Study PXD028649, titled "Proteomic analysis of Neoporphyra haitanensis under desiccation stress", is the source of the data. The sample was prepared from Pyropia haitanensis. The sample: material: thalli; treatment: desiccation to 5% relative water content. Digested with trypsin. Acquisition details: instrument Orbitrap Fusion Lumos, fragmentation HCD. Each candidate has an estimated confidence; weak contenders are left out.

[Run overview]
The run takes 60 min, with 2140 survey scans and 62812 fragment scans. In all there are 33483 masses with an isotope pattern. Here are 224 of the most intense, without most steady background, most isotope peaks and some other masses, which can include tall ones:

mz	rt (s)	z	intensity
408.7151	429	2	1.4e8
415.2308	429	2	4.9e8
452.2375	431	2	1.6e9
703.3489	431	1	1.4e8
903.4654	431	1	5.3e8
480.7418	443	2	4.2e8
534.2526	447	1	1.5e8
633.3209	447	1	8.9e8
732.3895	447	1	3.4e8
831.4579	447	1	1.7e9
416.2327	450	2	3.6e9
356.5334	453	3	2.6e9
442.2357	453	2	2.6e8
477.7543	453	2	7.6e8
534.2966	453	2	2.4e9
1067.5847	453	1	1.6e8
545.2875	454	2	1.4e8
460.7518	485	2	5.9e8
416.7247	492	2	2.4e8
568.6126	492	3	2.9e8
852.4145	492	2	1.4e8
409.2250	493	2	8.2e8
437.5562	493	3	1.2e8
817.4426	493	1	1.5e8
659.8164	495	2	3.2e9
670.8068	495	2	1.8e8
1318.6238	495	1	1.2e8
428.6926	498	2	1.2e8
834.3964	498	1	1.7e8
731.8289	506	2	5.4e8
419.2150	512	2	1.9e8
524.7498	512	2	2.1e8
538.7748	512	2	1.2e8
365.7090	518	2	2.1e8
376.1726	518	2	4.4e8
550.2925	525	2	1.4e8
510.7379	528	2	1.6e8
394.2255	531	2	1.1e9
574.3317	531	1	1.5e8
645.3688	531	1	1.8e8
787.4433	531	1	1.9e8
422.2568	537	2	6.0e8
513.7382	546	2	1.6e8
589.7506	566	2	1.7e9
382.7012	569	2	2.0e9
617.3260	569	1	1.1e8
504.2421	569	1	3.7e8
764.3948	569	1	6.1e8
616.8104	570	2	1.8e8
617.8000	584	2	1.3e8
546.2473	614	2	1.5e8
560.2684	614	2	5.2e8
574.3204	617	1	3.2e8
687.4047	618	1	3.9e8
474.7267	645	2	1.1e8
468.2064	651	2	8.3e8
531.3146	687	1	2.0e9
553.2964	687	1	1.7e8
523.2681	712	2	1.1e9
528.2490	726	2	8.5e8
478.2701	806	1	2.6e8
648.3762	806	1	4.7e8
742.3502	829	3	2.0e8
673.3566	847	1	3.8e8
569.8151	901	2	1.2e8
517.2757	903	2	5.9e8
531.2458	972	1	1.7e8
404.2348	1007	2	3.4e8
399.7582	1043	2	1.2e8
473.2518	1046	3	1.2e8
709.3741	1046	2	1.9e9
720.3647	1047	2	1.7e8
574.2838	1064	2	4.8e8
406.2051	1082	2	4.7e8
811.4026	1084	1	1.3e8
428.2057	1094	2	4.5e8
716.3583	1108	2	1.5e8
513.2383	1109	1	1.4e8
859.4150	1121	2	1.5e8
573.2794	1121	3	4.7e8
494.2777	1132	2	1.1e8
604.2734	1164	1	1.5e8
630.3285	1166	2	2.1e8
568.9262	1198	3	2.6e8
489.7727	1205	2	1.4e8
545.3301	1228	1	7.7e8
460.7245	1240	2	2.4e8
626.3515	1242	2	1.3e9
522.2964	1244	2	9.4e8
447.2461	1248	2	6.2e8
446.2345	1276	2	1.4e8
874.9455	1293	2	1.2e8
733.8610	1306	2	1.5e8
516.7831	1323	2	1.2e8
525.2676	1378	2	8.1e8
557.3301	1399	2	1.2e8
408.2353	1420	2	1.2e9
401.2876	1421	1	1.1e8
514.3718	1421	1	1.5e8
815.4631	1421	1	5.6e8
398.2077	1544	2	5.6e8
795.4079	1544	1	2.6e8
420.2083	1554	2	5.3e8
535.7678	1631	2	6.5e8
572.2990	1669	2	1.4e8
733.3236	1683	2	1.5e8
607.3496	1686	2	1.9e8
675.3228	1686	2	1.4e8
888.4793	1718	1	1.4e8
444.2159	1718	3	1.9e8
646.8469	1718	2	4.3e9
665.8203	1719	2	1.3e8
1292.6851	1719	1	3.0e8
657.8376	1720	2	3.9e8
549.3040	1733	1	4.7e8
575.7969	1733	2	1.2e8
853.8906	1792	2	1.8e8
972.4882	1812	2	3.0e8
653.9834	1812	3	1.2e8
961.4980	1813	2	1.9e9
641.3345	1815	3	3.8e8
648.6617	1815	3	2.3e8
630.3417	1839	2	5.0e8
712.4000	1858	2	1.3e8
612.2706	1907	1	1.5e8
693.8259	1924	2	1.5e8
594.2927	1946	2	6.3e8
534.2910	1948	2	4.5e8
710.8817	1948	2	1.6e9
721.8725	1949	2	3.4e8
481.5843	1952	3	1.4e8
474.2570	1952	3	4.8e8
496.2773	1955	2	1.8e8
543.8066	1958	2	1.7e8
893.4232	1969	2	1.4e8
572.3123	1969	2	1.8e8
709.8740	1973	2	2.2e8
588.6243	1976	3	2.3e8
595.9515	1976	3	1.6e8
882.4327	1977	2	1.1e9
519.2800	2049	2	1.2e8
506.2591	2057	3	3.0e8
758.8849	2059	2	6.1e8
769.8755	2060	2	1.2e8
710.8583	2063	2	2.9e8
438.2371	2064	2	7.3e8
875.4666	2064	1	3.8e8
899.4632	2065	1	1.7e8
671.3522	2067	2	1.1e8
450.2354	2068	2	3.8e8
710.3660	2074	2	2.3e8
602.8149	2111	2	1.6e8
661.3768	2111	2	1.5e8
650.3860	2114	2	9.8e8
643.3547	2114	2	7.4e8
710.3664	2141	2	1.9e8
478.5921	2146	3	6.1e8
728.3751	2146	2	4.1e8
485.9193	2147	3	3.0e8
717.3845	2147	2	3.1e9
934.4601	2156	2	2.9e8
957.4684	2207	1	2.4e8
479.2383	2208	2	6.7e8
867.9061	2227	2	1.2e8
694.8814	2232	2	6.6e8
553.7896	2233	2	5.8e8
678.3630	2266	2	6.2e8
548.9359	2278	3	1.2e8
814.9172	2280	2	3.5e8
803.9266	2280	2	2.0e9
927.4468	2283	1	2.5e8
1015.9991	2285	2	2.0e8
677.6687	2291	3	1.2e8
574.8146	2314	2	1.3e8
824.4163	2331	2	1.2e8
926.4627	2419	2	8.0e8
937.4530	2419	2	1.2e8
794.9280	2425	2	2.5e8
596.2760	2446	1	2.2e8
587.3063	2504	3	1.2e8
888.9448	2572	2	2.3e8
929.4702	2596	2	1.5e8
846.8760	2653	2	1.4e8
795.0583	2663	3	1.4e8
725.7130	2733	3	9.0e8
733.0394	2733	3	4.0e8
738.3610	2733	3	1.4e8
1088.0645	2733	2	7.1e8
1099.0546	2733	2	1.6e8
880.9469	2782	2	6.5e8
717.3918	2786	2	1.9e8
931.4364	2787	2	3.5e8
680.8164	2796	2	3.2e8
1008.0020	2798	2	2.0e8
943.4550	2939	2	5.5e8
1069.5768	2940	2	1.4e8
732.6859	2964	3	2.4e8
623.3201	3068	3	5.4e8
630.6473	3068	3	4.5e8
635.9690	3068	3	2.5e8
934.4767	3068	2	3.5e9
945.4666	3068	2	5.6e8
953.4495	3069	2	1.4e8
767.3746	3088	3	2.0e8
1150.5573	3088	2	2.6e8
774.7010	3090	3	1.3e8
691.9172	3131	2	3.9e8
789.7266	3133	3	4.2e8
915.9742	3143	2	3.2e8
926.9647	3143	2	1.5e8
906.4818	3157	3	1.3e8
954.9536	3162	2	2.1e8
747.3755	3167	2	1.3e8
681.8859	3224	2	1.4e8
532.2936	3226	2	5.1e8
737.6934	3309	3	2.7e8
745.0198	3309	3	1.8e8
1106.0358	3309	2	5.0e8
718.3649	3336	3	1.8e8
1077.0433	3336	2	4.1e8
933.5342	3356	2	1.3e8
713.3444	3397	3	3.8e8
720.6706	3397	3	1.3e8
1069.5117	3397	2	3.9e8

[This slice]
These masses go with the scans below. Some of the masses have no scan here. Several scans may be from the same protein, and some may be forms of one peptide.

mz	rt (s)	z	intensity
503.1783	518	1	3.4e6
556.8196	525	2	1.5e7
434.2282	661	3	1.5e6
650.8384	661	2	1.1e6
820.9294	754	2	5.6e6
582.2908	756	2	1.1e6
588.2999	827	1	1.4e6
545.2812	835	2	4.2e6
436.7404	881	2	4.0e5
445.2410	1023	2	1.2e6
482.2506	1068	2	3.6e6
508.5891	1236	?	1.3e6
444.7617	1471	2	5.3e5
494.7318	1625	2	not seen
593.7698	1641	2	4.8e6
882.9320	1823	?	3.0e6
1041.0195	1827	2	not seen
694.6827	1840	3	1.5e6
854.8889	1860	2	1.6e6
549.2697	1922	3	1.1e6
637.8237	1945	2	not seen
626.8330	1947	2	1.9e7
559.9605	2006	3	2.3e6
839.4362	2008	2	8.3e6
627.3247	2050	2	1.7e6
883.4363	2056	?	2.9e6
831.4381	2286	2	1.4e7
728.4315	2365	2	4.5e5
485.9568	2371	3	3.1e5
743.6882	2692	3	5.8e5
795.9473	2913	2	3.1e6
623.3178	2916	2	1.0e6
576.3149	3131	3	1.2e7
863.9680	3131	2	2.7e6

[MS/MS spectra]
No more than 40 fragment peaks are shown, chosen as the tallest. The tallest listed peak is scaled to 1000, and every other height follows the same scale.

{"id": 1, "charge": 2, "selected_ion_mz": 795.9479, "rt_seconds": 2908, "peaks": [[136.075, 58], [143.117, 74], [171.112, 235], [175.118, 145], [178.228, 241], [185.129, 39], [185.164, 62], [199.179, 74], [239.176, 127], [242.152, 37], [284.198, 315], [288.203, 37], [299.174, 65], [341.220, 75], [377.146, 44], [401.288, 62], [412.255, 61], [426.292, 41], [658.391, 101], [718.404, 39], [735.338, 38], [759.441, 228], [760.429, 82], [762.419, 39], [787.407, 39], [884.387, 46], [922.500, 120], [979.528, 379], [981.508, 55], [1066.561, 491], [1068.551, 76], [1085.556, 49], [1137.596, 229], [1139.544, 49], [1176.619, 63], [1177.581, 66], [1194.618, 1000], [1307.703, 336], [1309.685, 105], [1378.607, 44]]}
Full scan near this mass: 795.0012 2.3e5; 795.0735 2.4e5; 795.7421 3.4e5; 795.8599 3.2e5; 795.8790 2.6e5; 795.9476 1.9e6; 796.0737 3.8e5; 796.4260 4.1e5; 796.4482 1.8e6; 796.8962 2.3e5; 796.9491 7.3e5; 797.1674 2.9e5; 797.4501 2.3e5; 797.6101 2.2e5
Top candidate: VAILGASGYTGAELLR
How sure: 0.99
Competing matches: nothing close
Assigned peaks:
136.08	immonium Y
143.12	a_2
171.11	b_2
175.12	y_1
185.13	int AI
242.15	int LGA
284.20	b_3
288.20	y_2
401.29	y_3
658.39	y_6
759.44	y_7
922.50	y_8
979.53	y_9
1066.56	y_10
1137.60	y_11
1176.62	y_12-H2O
1177.58	y_12-NH3
1194.62	y_12
1307.70	y_13

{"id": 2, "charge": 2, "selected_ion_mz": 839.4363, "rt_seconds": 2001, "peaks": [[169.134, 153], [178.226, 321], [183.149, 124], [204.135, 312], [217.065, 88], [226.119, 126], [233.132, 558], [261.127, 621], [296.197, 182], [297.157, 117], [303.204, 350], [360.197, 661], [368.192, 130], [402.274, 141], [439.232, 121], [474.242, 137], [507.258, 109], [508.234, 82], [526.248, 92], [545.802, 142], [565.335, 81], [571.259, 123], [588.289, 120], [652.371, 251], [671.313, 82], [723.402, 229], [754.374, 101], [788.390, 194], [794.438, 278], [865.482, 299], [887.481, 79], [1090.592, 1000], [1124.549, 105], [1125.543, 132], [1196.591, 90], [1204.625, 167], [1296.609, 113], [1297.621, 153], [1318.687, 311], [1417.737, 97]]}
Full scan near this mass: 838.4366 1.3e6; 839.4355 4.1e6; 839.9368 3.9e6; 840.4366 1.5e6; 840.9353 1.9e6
Top candidate: M(ox)LVNNPQAAASYVVGK
How sure: 0.99
Competing matches: nothing close
Assigned peaks:
204.14	y_2
226.12	int PQ
233.13	a_2
261.13	b_2
296.20	b_3-CH4SO
297.16	int PQA
303.20	y_3
360.20	b_3
368.19	int PQAA
402.27	y_4
439.23	int PQAAA
474.24	b_4
545.80	y_11++
565.34	y_5
571.26	b_5-NH3
588.29	b_5
652.37	y_6
723.40	y_7
794.44	y_8
865.48	y_9
1090.59	y_11
1204.63	y_12
1318.69	y_13
1417.74	y_14

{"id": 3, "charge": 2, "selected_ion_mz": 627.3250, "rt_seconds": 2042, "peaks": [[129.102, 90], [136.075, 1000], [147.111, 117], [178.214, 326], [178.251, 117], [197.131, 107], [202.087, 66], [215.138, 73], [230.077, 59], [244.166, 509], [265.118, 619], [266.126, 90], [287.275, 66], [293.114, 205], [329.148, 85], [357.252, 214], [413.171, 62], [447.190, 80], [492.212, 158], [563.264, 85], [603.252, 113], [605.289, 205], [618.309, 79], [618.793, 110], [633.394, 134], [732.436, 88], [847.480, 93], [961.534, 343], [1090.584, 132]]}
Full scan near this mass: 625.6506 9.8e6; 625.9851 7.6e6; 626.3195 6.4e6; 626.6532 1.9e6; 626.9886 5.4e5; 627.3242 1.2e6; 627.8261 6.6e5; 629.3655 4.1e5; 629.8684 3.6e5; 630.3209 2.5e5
Top candidate: YENN(deam)VYILPK
How sure: 0.65
Competing matches: YEN(deam)NVYILPK (confidence 0.30)
Assigned peaks for the leading candidate:
129.10	y_1-H2O
136.08	immonium Y
147.11	y_1
230.08	int NN(deam)
244.17	y_2
265.12	a_2
293.11	b_2
329.15	int NN(deam)V
357.25	y_3
492.21	int NN(deam)VY
603.25	b_5-H2O
618.31	p-H2O++
633.39	y_5
847.48	y_7
961.53	y_8
1090.58	y_9

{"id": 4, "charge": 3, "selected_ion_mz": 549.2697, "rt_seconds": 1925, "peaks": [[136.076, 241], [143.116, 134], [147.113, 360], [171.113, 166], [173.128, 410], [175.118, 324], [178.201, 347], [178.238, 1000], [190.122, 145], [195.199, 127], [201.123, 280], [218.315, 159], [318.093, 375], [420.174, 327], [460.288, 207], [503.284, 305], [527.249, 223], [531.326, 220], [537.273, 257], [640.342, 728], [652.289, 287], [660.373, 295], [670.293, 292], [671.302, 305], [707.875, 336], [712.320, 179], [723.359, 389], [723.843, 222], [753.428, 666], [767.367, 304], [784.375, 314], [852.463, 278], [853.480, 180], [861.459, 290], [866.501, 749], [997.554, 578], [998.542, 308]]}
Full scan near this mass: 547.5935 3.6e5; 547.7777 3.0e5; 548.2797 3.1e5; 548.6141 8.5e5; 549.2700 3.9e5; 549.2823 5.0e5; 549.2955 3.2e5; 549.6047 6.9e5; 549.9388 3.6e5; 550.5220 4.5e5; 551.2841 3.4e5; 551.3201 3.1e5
Top candidate: ISSDDMMIIHEQVK
How sure: 0.99
Competing matches: nothing close
Assigned peaks:
147.11	y_1
173.13	a_2
201.12	b_2
318.09	int SDD
503.28	y_4
640.34	y_5
671.30	y_11-NH3++
753.43	y_6
866.50	y_7
997.55	y_8

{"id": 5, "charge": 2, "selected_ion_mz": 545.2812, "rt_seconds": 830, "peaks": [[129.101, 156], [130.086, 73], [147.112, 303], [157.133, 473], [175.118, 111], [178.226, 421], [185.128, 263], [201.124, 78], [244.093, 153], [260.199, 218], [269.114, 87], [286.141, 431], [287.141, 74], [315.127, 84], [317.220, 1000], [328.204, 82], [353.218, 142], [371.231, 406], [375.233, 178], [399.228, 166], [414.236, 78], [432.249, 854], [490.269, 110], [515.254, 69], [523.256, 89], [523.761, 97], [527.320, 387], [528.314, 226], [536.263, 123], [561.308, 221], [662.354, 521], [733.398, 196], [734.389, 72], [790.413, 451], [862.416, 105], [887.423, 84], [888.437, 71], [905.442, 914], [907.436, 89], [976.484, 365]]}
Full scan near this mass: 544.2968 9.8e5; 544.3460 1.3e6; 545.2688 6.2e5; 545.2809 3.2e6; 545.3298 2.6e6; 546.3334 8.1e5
Top candidate: LADGATADSLR
How sure: 0.99
Competing matches: nothing close
Assigned peaks:
157.13	a_2
175.12	y_1
185.13	b_2
244.09	int ADG
375.23	y_3
490.27	y_4
561.31	y_5
662.35	y_6
733.40	y_7
790.41	y_8
887.42	y_9-H2O
905.44	y_9
976.48	y_10

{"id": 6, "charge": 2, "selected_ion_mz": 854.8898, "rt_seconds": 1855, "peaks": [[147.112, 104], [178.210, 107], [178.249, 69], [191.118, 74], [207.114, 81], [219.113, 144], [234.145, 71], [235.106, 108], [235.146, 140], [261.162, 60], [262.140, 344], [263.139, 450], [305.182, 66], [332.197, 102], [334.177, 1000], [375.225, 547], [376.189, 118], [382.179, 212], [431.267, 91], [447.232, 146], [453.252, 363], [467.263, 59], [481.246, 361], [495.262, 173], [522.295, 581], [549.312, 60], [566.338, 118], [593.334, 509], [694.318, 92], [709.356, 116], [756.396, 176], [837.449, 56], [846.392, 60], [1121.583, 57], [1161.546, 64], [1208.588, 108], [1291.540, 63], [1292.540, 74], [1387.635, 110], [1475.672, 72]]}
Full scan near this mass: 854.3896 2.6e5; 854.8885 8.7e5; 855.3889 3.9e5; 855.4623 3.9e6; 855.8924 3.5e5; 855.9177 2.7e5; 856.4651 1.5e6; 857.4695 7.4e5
Top candidate: YASPESVEENYIASK and a sodium ion in place of a proton (+21.982 Da), position not fixed by the fragments
How sure: 0.40
Competing matches: nothing close
Assigned peaks:
147.11	y_1
207.11	a_2
234.15	y_2
235.11	b_2
305.18	y_3
694.32	y_12++
846.39	y_7
1161.55	y_10
1387.64	y_12

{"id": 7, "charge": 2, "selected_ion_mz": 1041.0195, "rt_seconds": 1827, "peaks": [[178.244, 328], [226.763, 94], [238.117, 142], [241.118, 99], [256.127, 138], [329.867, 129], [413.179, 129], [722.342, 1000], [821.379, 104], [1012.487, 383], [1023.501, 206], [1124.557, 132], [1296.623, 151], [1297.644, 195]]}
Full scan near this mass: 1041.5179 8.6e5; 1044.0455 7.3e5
Top candidate: GPTVTETVTATTTVPEGEYK
How sure: 0.90
Competing matches: nothing close
Assigned peaks:
238.12	b_3-H2O
256.13	b_3
722.34	y_6
1012.49	y_19++
1023.50	y_9
1124.56	y_10
1296.62	y_12

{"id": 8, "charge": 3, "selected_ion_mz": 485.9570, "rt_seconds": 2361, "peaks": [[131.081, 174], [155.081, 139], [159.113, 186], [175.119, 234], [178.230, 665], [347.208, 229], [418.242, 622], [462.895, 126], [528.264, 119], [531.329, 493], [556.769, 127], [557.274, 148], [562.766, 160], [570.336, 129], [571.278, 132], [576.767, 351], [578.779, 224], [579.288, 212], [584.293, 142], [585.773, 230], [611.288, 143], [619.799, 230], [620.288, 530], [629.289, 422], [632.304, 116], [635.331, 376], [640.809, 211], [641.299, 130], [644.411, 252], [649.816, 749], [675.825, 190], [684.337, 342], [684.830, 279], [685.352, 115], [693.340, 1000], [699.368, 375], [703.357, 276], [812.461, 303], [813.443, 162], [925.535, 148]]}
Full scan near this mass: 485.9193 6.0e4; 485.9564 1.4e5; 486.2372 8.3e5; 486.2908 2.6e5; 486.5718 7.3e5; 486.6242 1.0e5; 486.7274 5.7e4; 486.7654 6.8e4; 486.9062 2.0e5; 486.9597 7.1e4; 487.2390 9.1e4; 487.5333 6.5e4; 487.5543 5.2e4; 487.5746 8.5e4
Top candidate: KVDQVEILIATAR
How sure: 0.99
Competing matches: nothing close
Assigned peaks:
175.12	y_1
347.21	y_3
418.24	y_4
531.33	y_5
570.34	b_5
644.41	y_6
699.37	b_6
812.46	b_7
925.54	b_8

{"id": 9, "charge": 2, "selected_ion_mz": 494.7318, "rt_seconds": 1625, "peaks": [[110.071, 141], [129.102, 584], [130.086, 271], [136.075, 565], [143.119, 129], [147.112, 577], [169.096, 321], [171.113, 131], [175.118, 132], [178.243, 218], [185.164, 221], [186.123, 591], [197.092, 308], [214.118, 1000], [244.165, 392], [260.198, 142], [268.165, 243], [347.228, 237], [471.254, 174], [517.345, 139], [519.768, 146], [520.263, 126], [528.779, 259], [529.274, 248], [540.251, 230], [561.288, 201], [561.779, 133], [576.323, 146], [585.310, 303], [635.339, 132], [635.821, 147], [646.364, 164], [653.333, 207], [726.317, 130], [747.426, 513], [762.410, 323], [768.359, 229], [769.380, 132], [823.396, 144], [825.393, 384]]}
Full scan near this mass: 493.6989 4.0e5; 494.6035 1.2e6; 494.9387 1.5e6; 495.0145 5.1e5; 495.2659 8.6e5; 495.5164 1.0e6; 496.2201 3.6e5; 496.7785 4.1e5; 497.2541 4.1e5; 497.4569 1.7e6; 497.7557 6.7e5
Top candidate: YGDLYAMR
How sure: 0.99
Competing matches: nothing close
Assigned peaks:
136.08	immonium Y
175.12	y_1
540.25	y_4
653.33	y_5
768.36	y_6

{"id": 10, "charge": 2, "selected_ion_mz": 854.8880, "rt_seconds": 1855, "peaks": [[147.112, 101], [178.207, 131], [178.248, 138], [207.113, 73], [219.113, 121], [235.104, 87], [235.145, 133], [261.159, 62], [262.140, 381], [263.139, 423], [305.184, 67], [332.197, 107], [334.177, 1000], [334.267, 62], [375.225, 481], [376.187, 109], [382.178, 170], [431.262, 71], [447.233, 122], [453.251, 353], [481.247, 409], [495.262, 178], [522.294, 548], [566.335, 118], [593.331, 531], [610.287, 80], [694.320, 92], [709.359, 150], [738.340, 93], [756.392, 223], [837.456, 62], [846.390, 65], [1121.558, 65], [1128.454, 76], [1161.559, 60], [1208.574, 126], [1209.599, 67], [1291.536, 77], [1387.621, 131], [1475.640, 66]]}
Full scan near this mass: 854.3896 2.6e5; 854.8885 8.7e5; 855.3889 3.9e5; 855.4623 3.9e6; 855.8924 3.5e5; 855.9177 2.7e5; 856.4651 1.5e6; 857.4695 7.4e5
Top candidate: YASPESVEENYIASK and a sodium ion in place of a proton (+21.982 Da), position not fixed by the fragments
How sure: 0.40
Competing matches: nothing close
Assigned peaks:
147.11	y_1
207.11	a_2
235.10	b_2
305.18	y_3
694.32	y_12++
846.39	y_7
1128.45	b_10
1161.56	y_10
1387.62	y_12
1475.64	b_13

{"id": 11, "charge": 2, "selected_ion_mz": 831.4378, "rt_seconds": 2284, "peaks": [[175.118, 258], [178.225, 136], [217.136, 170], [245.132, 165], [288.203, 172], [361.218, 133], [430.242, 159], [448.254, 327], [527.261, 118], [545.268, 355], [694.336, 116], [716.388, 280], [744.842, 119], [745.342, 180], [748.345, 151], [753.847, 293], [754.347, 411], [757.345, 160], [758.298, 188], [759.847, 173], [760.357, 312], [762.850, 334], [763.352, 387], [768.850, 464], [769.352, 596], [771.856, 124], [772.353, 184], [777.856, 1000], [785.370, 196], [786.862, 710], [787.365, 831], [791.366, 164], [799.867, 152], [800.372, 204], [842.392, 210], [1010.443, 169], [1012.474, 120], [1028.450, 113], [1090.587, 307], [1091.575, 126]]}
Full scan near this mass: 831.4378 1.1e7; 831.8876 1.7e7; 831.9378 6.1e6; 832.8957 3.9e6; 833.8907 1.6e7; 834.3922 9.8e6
Top candidate: MLVNNPQAAASYVVGK
How sure: 0.55
Competing matches: nothing close
Assigned peaks:
217.14	a_2
245.13	b_2
1090.59	y_11

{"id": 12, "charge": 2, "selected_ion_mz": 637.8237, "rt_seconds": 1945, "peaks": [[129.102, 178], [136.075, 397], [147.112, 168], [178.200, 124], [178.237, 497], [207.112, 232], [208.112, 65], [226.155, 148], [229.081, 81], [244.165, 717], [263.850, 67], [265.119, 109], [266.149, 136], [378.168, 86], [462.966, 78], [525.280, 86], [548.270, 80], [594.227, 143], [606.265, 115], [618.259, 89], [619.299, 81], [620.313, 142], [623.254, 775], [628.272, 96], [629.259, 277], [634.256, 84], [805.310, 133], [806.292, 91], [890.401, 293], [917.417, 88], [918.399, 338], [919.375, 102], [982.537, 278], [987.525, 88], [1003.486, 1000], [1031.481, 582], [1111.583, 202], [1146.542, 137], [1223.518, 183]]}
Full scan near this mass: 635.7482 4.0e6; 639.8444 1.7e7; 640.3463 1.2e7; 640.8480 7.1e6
Top candidate: YENNVYILPK, carrying a sodium ion in place of a proton (+21.982 Da) at an undetermined site
How sure: 0.90
Competing matches: nothing close
Assigned peaks:
129.10	y_1-H2O
136.08	immonium Y
147.11	y_1
226.16	y_2-H2O
244.17	y_2
805.31	b_6
890.40	a_7
918.40	b_7
1003.49	a_8
1031.48	b_8
1111.58	y_9

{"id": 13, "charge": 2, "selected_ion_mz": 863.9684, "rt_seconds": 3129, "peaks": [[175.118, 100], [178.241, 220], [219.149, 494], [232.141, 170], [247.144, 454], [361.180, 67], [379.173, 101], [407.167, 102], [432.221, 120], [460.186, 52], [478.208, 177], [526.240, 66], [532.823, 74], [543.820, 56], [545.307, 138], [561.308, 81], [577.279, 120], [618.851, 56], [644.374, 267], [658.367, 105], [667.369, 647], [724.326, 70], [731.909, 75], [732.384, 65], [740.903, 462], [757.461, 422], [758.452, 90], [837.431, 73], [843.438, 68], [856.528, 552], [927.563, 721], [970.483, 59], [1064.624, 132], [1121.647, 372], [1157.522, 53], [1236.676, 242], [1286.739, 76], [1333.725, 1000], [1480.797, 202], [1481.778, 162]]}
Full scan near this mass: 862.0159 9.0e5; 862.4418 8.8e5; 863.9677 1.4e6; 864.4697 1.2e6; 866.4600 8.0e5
Top candidate: FVFPDGHAVIVLAEGR
How sure: 0.99
Competing matches: nothing close
Assigned peaks:
175.12	y_1
219.15	a_2
232.14	y_2
247.14	b_2
361.18	y_3
407.17	int PDGH
432.22	y_4
478.21	int PDGHA
532.82	y_10++
545.31	y_5
577.28	int PDGHAV
644.37	y_6
658.37	y_13-H2O++
667.37	y_13++
732.38	y_14-NH3++
740.90	y_14++
757.46	y_7
856.53	y_8
927.56	y_9
970.48	b_9
1064.62	y_10
1121.65	y_11
1236.68	y_12
1333.73	y_13
1480.80	y_14

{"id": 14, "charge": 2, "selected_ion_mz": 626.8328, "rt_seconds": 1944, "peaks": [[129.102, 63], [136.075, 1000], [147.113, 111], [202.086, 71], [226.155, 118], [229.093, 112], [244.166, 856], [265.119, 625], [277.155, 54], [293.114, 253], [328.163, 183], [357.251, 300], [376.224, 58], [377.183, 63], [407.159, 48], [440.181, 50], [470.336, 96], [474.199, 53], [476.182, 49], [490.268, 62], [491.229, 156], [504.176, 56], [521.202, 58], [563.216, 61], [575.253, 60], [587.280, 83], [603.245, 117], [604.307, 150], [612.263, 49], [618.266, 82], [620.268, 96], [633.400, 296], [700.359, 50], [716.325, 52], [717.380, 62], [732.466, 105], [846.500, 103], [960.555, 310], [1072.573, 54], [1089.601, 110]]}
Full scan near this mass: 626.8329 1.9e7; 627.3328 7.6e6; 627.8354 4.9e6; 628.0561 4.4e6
Compared with scan 12, the neutral mass is about 21.98 Da lighter. Recurring here: scan 12's y_1 and y_2. Moved by the same mass: scan 12's y_9 to 1089.60.
Top candidate: YENNVYILPK
How sure: 0.99
Competing matches: nothing close
Assigned peaks:
129.10	y_1-H2O
136.08	immonium Y
147.11	y_1
226.16	y_2-H2O
229.09	int NN
244.17	y_2
265.12	a_2
277.16	int YI
293.11	b_2
328.16	int NNV
357.25	y_3
376.22	int VYI
377.18	int NVY
407.16	b_3
470.34	y_4
490.27	int NVYI
491.23	int NNVY
504.18	b_4-NH3
521.20	b_4
603.25	b_5-NH3
620.27	b_5
633.40	y_5
732.47	y_6
846.50	y_7
960.56	y_8
1072.57	y_9-NH3
1089.60	y_9

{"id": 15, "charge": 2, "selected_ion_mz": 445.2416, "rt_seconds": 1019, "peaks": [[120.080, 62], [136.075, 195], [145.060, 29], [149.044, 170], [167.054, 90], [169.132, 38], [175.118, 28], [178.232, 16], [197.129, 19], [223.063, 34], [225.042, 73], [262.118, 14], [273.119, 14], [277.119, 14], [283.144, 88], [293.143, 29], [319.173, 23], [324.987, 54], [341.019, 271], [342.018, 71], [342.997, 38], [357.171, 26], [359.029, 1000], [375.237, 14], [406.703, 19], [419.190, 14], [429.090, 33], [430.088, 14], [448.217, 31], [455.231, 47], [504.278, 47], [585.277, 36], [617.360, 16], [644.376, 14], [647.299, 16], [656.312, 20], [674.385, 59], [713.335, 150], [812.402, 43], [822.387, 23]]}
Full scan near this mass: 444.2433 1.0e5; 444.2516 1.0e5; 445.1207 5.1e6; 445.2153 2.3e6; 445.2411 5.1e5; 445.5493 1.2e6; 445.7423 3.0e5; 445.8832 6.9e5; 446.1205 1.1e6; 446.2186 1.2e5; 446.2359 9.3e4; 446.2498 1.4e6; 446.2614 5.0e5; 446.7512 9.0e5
Top candidate: SGAGIESLR
How sure: 0.90
Competing matches: nothing close
Assigned peaks:
145.06	b_2
175.12	y_1
273.12	b_4
375.24	y_3
504.28	y_4
617.36	y_5
674.39	y_6
Likely also present: YFNPVGAHESGR, 3+, precursor 445.22. Ions: y_3 319.17, y_4 448.22, y_6 656.31, y_7 713.34, y_8 812.40

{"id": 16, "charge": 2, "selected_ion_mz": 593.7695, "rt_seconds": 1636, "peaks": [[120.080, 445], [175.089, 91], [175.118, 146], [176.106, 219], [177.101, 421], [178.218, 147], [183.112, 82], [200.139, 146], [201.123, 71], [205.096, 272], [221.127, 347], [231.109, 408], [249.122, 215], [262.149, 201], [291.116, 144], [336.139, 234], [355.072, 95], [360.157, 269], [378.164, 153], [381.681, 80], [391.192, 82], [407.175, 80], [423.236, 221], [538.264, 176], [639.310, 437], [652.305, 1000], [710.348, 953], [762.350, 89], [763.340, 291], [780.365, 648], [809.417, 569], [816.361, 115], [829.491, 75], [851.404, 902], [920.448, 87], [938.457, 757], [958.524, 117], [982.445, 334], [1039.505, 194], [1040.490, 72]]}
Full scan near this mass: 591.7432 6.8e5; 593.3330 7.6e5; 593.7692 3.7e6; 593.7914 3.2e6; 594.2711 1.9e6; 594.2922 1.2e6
Top candidate: GFMAQGGDFTR
How sure: 0.99
Competing matches: nothing close
Assigned peaks:
120.08	immonium F
175.12	y_1
177.10	a_2
205.10	b_2
221.13	int FT-CO
249.12	int FT
336.14	b_3
381.68	y_7-H2O++
407.18	b_4
423.24	y_3
538.26	y_4
652.31	y_6
762.35	y_7-H2O
763.34	y_7-NH3
780.37	y_7
851.40	y_8
982.45	y_9

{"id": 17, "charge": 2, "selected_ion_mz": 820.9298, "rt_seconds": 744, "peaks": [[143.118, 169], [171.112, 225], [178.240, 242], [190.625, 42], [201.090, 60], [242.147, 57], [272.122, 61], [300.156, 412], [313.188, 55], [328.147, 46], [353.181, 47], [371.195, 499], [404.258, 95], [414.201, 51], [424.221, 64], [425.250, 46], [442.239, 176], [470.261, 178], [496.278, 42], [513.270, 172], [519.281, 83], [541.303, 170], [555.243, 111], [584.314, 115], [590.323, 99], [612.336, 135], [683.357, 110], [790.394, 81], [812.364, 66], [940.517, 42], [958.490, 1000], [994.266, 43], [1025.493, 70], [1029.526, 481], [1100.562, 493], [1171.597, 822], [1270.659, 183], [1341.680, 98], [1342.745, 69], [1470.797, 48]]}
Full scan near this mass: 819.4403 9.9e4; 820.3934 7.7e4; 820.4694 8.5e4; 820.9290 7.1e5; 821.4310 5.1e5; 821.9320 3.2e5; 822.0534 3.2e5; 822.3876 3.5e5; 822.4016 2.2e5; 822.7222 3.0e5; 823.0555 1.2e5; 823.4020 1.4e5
Top candidate: GLEAPVGGPETASGQLR selected as M+2
How sure: 0.65
Competing matches: nothing close
Assigned peaks:
143.12	a_2
171.11	b_2
242.15	int QL
300.16	b_3
353.18	b_4-H2O
371.20	b_4
958.49	y_9
1171.60	y_12

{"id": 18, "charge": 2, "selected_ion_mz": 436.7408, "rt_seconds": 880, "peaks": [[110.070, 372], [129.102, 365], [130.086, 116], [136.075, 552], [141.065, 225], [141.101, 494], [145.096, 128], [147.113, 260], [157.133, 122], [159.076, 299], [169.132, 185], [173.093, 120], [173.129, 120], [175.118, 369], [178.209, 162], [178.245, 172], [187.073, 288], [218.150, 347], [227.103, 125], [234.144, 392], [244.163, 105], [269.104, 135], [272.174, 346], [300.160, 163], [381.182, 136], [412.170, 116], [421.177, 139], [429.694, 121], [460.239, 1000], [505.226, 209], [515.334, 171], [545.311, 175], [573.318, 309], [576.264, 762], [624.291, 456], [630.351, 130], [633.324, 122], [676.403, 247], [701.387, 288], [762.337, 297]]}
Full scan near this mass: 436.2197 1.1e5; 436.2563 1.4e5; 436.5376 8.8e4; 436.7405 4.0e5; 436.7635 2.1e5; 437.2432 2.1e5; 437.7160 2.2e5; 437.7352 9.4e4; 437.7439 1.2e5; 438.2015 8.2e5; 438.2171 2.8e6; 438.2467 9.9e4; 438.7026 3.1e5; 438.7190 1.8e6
Top candidate: GEILPESK
How sure: 0.85
Competing matches: nothing close
Assigned peaks:
129.10	y_1-H2O
130.09	y_1-NH3
147.11	y_1
159.08	a_2
187.07	b_2
234.14	y_2
300.16	b_3
460.24	y_4
573.32	y_5

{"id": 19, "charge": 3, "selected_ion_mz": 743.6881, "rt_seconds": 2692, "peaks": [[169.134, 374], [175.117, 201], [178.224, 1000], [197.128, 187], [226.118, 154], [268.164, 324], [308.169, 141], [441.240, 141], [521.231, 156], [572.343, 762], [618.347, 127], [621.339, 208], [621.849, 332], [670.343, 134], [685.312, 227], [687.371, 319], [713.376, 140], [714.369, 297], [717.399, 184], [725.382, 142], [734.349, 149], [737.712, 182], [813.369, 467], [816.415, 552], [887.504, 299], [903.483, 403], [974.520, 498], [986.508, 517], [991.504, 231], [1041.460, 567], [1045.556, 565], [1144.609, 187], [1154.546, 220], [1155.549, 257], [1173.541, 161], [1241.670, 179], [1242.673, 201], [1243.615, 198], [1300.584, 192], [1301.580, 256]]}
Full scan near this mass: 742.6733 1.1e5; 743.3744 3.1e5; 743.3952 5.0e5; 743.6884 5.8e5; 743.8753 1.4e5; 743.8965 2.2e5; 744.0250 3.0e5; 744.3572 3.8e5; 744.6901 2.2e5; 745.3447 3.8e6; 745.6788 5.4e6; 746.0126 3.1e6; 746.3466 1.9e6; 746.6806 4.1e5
Top candidate: IGHFDNEIDMAGLEDPASGIK
How sure: 0.90
Competing matches: nothing close
Assigned peaks:
308.17	b_3
521.23	b_9++
572.34	y_6
670.34	y_7-NH3
687.37	y_7
813.37	b_7
816.42	y_8
986.51	y_10
1041.46	b_9
1300.58	b_12
1301.58	b_12 M+1

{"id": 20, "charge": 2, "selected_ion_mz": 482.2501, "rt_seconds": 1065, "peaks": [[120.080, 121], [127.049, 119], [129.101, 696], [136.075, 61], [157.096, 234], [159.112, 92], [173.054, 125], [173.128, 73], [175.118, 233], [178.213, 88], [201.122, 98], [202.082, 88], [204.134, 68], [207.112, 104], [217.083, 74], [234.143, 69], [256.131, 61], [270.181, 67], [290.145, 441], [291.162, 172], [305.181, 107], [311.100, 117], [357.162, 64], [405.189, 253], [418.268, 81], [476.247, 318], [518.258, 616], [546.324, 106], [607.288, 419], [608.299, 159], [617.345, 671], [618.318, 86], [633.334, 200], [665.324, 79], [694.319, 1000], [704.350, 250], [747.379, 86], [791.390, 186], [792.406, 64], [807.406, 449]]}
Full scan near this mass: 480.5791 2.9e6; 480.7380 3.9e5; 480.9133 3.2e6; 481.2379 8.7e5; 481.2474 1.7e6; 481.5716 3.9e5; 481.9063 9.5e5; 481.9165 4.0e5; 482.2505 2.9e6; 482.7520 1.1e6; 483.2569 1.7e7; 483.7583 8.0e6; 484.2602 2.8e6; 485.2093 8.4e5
Top candidate: GVLSMANSGK
How sure: 0.95
Competing matches: nothing close
Assigned peaks:
129.10	a_2
157.10	b_2
173.13	int LS-CO
201.12	int LS
202.08	int NS
204.13	y_2
270.18	b_3
476.25	y_5
607.29	y_6
694.32	y_7
807.41	y_8

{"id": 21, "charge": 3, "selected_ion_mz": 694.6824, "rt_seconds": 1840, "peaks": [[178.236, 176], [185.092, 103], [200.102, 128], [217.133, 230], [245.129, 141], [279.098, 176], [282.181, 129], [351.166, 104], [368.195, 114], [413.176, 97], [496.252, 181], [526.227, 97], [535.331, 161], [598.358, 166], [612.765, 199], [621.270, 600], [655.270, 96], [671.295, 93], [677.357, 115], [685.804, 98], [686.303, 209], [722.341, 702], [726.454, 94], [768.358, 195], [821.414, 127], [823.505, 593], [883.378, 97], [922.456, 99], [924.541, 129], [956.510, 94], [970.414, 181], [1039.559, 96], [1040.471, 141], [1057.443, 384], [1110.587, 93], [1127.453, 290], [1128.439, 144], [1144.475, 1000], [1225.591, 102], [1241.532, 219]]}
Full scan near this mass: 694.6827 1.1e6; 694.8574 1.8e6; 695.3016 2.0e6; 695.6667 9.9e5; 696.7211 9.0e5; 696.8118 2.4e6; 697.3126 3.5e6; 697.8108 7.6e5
Top candidate: GPTVTETVTATTTVPEGEYK selected as M+1
How sure: 0.60
Competing matches: nothing close
Assigned peaks:
722.34	y_6
821.41	y_7
922.46	y_8

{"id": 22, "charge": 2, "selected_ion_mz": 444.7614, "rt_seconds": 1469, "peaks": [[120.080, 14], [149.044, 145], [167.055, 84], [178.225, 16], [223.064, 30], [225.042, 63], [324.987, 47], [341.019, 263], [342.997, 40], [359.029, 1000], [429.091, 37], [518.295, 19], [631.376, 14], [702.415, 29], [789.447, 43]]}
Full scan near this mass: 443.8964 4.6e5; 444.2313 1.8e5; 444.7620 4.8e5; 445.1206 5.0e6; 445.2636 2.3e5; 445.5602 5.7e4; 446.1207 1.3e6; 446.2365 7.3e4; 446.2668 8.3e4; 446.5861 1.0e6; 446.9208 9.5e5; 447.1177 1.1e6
Top candidate: VSALTELR
How sure: 0.90
Competing matches: nothing close
Assigned peaks:
518.30	y_4
631.38	y_5
702.42	y_6
789.45	y_7

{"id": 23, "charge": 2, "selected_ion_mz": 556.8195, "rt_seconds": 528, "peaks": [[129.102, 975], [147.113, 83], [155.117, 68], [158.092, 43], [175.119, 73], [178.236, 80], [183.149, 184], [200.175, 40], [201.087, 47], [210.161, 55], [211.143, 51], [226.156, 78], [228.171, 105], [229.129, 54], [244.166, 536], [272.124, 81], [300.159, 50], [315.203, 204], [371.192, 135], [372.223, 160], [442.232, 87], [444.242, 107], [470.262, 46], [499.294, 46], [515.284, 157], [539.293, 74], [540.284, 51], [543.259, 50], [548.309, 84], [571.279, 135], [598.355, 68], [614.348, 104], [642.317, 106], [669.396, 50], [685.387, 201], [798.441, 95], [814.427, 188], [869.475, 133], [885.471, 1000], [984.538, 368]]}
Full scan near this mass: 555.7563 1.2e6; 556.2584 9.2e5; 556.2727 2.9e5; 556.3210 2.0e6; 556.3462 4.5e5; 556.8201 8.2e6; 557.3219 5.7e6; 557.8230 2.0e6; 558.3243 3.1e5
Top candidate: KVQLDVDAPK
How sure: 0.99
Competing matches: nothing close
Assigned peaks:
129.10	y_1-H2O
147.11	y_1
200.18	a_2
210.16	b_2-H2O
211.14	b_2-NH3
226.16	y_2-H2O
228.17	b_2
244.17	y_2
315.20	y_3
548.31	p-NH3++
798.44	b_7
869.48	b_8
885.47	y_8
984.54	y_9

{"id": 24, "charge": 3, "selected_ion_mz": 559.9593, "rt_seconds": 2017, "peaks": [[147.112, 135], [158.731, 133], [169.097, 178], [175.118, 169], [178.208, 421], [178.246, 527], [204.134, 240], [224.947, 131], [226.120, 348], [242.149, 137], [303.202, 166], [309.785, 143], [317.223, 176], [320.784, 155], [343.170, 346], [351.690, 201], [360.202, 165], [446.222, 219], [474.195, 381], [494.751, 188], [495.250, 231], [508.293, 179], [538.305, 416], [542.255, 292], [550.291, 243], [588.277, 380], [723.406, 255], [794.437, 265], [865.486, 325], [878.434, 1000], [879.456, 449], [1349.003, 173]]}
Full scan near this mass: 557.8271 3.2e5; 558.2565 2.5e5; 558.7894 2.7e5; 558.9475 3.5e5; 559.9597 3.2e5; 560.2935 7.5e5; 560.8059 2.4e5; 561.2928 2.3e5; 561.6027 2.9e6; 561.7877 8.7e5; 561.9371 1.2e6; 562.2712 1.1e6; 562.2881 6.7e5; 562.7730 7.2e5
Same neutral mass as scan 2, at another charge and at about the same time. Shared peaks include that scan's b_3, b_5, y_2, y_3, y_7, y_8 and y_9.
Top candidate: M(ox)LVNNPQAAASYVVGK
How sure: 0.99
Competing matches: nothing close
Assigned peaks:
147.11	y_1
204.13	y_2
303.20	y_3
360.20	b_3
588.28	b_5
723.41	y_7
794.44	y_8
865.49	y_9

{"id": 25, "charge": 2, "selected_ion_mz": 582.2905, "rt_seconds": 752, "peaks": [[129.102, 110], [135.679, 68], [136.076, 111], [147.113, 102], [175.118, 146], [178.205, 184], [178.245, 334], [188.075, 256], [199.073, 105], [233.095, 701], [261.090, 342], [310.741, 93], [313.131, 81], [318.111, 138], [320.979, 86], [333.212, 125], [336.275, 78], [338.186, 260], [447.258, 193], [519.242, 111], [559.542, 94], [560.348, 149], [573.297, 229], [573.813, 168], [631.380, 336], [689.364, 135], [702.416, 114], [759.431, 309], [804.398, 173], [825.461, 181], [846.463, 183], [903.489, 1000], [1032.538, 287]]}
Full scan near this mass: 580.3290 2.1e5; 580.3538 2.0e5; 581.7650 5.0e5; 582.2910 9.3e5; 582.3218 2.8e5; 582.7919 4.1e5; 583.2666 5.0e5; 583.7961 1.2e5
Top candidate: MEGSGAAINSVK
How sure: 0.99
Competing matches: nothing close
Assigned peaks:
129.10	y_1-H2O
147.11	y_1
233.10	a_2
261.09	b_2
318.11	b_3
333.21	y_3
447.26	y_4
560.35	y_5
631.38	y_6
702.42	y_7
759.43	y_8
846.46	y_9
903.49	y_10
1032.54	y_11

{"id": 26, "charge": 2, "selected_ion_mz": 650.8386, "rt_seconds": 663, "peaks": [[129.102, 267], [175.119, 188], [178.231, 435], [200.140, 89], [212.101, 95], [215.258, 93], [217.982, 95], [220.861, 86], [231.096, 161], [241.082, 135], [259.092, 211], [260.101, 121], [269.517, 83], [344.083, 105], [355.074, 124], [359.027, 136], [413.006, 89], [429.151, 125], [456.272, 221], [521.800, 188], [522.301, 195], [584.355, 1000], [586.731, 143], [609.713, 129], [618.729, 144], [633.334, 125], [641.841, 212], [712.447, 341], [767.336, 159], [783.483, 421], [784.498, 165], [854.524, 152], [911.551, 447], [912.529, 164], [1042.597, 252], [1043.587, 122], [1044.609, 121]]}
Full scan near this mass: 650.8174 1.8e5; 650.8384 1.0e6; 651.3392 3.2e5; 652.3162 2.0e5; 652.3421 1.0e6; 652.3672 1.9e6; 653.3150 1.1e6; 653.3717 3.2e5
Top candidate: EEMGAAKPLAGAR
How sure: 0.99
Competing matches: nothing close
Assigned peaks:
175.12	y_1
200.14	int AK
231.10	a_2
241.08	b_2-H2O
259.09	b_2
429.15	b_4-H2O
456.27	y_10++
521.80	y_11++
522.30	y_11++ M+1
584.36	y_6
641.84	p-H2O++
712.45	y_7
783.48	y_8
854.52	y_9
911.55	y_10
1042.60	y_11

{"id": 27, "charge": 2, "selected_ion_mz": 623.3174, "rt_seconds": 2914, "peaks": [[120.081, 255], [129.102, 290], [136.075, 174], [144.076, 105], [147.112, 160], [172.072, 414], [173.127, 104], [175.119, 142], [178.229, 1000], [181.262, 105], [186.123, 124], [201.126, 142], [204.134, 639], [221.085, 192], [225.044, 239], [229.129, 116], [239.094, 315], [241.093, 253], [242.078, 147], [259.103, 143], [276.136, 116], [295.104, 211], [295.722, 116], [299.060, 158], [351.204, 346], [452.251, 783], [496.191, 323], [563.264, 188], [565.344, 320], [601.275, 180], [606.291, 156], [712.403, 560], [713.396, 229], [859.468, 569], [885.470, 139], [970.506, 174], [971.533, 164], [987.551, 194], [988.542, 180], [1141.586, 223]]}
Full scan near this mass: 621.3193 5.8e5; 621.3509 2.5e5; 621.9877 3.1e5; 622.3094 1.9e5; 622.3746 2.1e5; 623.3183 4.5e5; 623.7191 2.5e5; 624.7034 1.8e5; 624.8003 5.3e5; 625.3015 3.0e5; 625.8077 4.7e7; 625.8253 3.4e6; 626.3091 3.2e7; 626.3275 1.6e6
Top candidate: NGSQFFITFGK
How sure: 0.99
Competing matches: nothing close
Assigned peaks:
120.08	immonium F
129.10	y_1-H2O
144.08	a_2
147.11	y_1
172.07	b_2
186.12	y_2-H2O
204.13	y_2
241.09	b_3-H2O
242.08	b_3-NH3
259.10	b_3
276.14	int QF
351.20	y_3
452.25	y_4
712.40	y_6
859.47	y_7
970.51	y_8-NH3

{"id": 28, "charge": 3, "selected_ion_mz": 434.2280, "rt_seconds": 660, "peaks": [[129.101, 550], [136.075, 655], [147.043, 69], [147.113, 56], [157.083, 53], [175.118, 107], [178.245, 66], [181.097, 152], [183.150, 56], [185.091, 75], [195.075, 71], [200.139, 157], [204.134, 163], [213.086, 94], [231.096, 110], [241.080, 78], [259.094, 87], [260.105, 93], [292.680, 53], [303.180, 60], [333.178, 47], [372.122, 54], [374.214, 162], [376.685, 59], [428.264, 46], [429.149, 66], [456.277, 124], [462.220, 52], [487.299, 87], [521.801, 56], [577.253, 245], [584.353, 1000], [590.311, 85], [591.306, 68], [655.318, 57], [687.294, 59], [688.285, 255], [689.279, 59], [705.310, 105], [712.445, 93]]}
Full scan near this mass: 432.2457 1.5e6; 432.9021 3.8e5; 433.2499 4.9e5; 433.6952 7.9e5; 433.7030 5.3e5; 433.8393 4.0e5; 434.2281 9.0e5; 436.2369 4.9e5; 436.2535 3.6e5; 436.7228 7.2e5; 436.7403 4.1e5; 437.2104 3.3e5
Same neutral mass as scan 26, at another charge and at about the same time. Recurring here: scan 26's b_2, y_1, y_6, y_7, y_10++ and y_11++.
Top candidate: EEMGAAKPLAGAR
How sure: 0.99
Competing matches: nothing close
Assigned peaks:
175.12	y_1
231.10	a_2
241.08	b_2-H2O
259.09	b_2
260.11	int MGA
292.68	y_6++
303.18	y_3
372.12	b_3-H2O
374.21	y_4
429.15	b_4-H2O
456.28	y_10++
487.30	y_5
521.80	y_11++
584.35	y_6
712.45	y_7

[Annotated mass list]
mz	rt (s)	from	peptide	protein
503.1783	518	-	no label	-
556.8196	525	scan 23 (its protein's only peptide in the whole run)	KVQLDVDAPK	Uncharacterized protein (A0ACC3BLS8) (rests on one peptide)
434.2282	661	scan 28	EEMGAAKPLAGAR	Uncharacterized protein (A0ACC3C397)
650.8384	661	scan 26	EEMGAAKPLAGAR	Uncharacterized protein (A0ACC3C397)
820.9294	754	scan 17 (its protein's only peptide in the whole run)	GLEAPVGGPETASGQLR selected as M+2 (uncertain)	Uncharacterized protein (A0ACC3BSN5), if the peptide is right (rests on one peptide)
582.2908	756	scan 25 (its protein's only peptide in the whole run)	MEGSGAAINSVK	Uncharacterized protein (A0ACC3BY42) (rests on one peptide)
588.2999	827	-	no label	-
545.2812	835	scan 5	LADGATADSLR	Uncharacterized protein (A0ACC3CHT5)
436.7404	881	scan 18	GEILPESK	rps3
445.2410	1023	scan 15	SGAGIESLR	rps3
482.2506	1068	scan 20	GVLSMANSGK	Uncharacterized protein (A0ACC3CD97)
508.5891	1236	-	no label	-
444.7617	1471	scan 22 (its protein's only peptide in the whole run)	VSALTELR	Uncharacterized protein (A0ACC3C1Y4) (rests on one peptide)
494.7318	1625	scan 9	YGDLYAMR	Uncharacterized protein (A0ACC3BSD0)
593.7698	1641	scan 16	GFMAQGGDFTR	Uncharacterized protein (A0ACC3CD97)
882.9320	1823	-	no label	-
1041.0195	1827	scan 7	GPTVTETVTATTTVPEGEYK	Uncharacterized protein (A0ACC3C397)
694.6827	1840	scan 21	GPTVTETVTATTTVPEGEYK selected as M+1 (uncertain)	Uncharacterized protein (A0ACC3C397), if the peptide is right
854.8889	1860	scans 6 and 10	YASPESVEENYIASK and a sodium ion in place of a proton (+21.982 Da), position not fixed by the fragments (only a guess)	Uncharacterized protein (A0ACC3BSD0), if the peptide is right
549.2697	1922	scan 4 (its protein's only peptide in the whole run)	ISSDDMMIIHEQVK	Uncharacterized protein (A0ACC3BY70) (rests on one peptide)
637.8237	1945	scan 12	YENNVYILPK plus a sodium ion in place of a proton (+21.982 Da), site not determined	Uncharacterized protein (A0ACC3C397)
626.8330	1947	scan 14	YENNVYILPK	Uncharacterized protein (A0ACC3C397)
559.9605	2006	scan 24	M(ox)LVNNPQAAASYVVGK	Uncharacterized protein (A0ACC3BSD0)
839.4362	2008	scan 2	M(ox)LVNNPQAAASYVVGK	Uncharacterized protein (A0ACC3BSD0)
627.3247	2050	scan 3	YENN(deam)VYILPK (site uncertain)	Uncharacterized protein (A0ACC3C397)
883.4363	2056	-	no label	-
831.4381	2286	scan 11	MLVNNPQAAASYVVGK (uncertain)	Uncharacterized protein (A0ACC3BSD0), if the peptide is right
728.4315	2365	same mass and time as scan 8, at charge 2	KVDQVEILIATAR	rps3
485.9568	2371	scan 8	KVDQVEILIATAR	rps3
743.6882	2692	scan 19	IGHFDNEIDMAGLEDPASGIK	Uncharacterized protein (A0ACC3C397)
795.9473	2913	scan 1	VAILGASGYTGAELLR	Uncharacterized protein (A0ACC3CHT5)
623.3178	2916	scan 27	NGSQFFITFGK	Uncharacterized protein (A0ACC3CD97)
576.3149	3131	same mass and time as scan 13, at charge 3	FVFPDGHAVIVLAEGR	Uncharacterized protein (A0ACC3C397)
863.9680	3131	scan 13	FVFPDGHAVIVLAEGR	Uncharacterized protein (A0ACC3C397)

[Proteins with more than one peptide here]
- Scans 1 and 5: 2 peptides of Uncharacterized protein (I4F81_012135, A0ACC3CHT5, Pyropia yezoensis). These scans cover residues 11-26 and 245-255 of its 342 residues.
- Scans 2, 9 and 24: 2 peptides of Uncharacterized protein (I4F81_003209, A0ACC3BSD0, Pyropia yezoensis). These scans cover residues 129-136 and 152-167 of its 280 residues. Scans 6, 10 and 11 may belong here too.
- Scans 3, 7, 12, 13, 14, 19, 26 and 28: 5 peptides of Uncharacterized protein (I4F81_007219, A0ACC3C397, Pyropia yezoensis). These scans cover residues 2-21, 50-62, 354-374, 385-400 and 438-447 of its 491 residues. Scan 21 may belong here too.
- Scans 8, 15 and 18: 3 peptides of Small ribosomal subunit protein uS3c (rps3, Q1XDI0, Pyropia yezoensis). These scans cover residues 60-72, 80-88 and 207-214 of its 230 residues.
- Scans 16, 20 and 27: 3 peptides of Uncharacterized protein (I4F81_010742, A0ACC3CD97, Pyropia yezoensis). These scans cover residues 215-225, 252-261 and 264-274 of its 324 residues.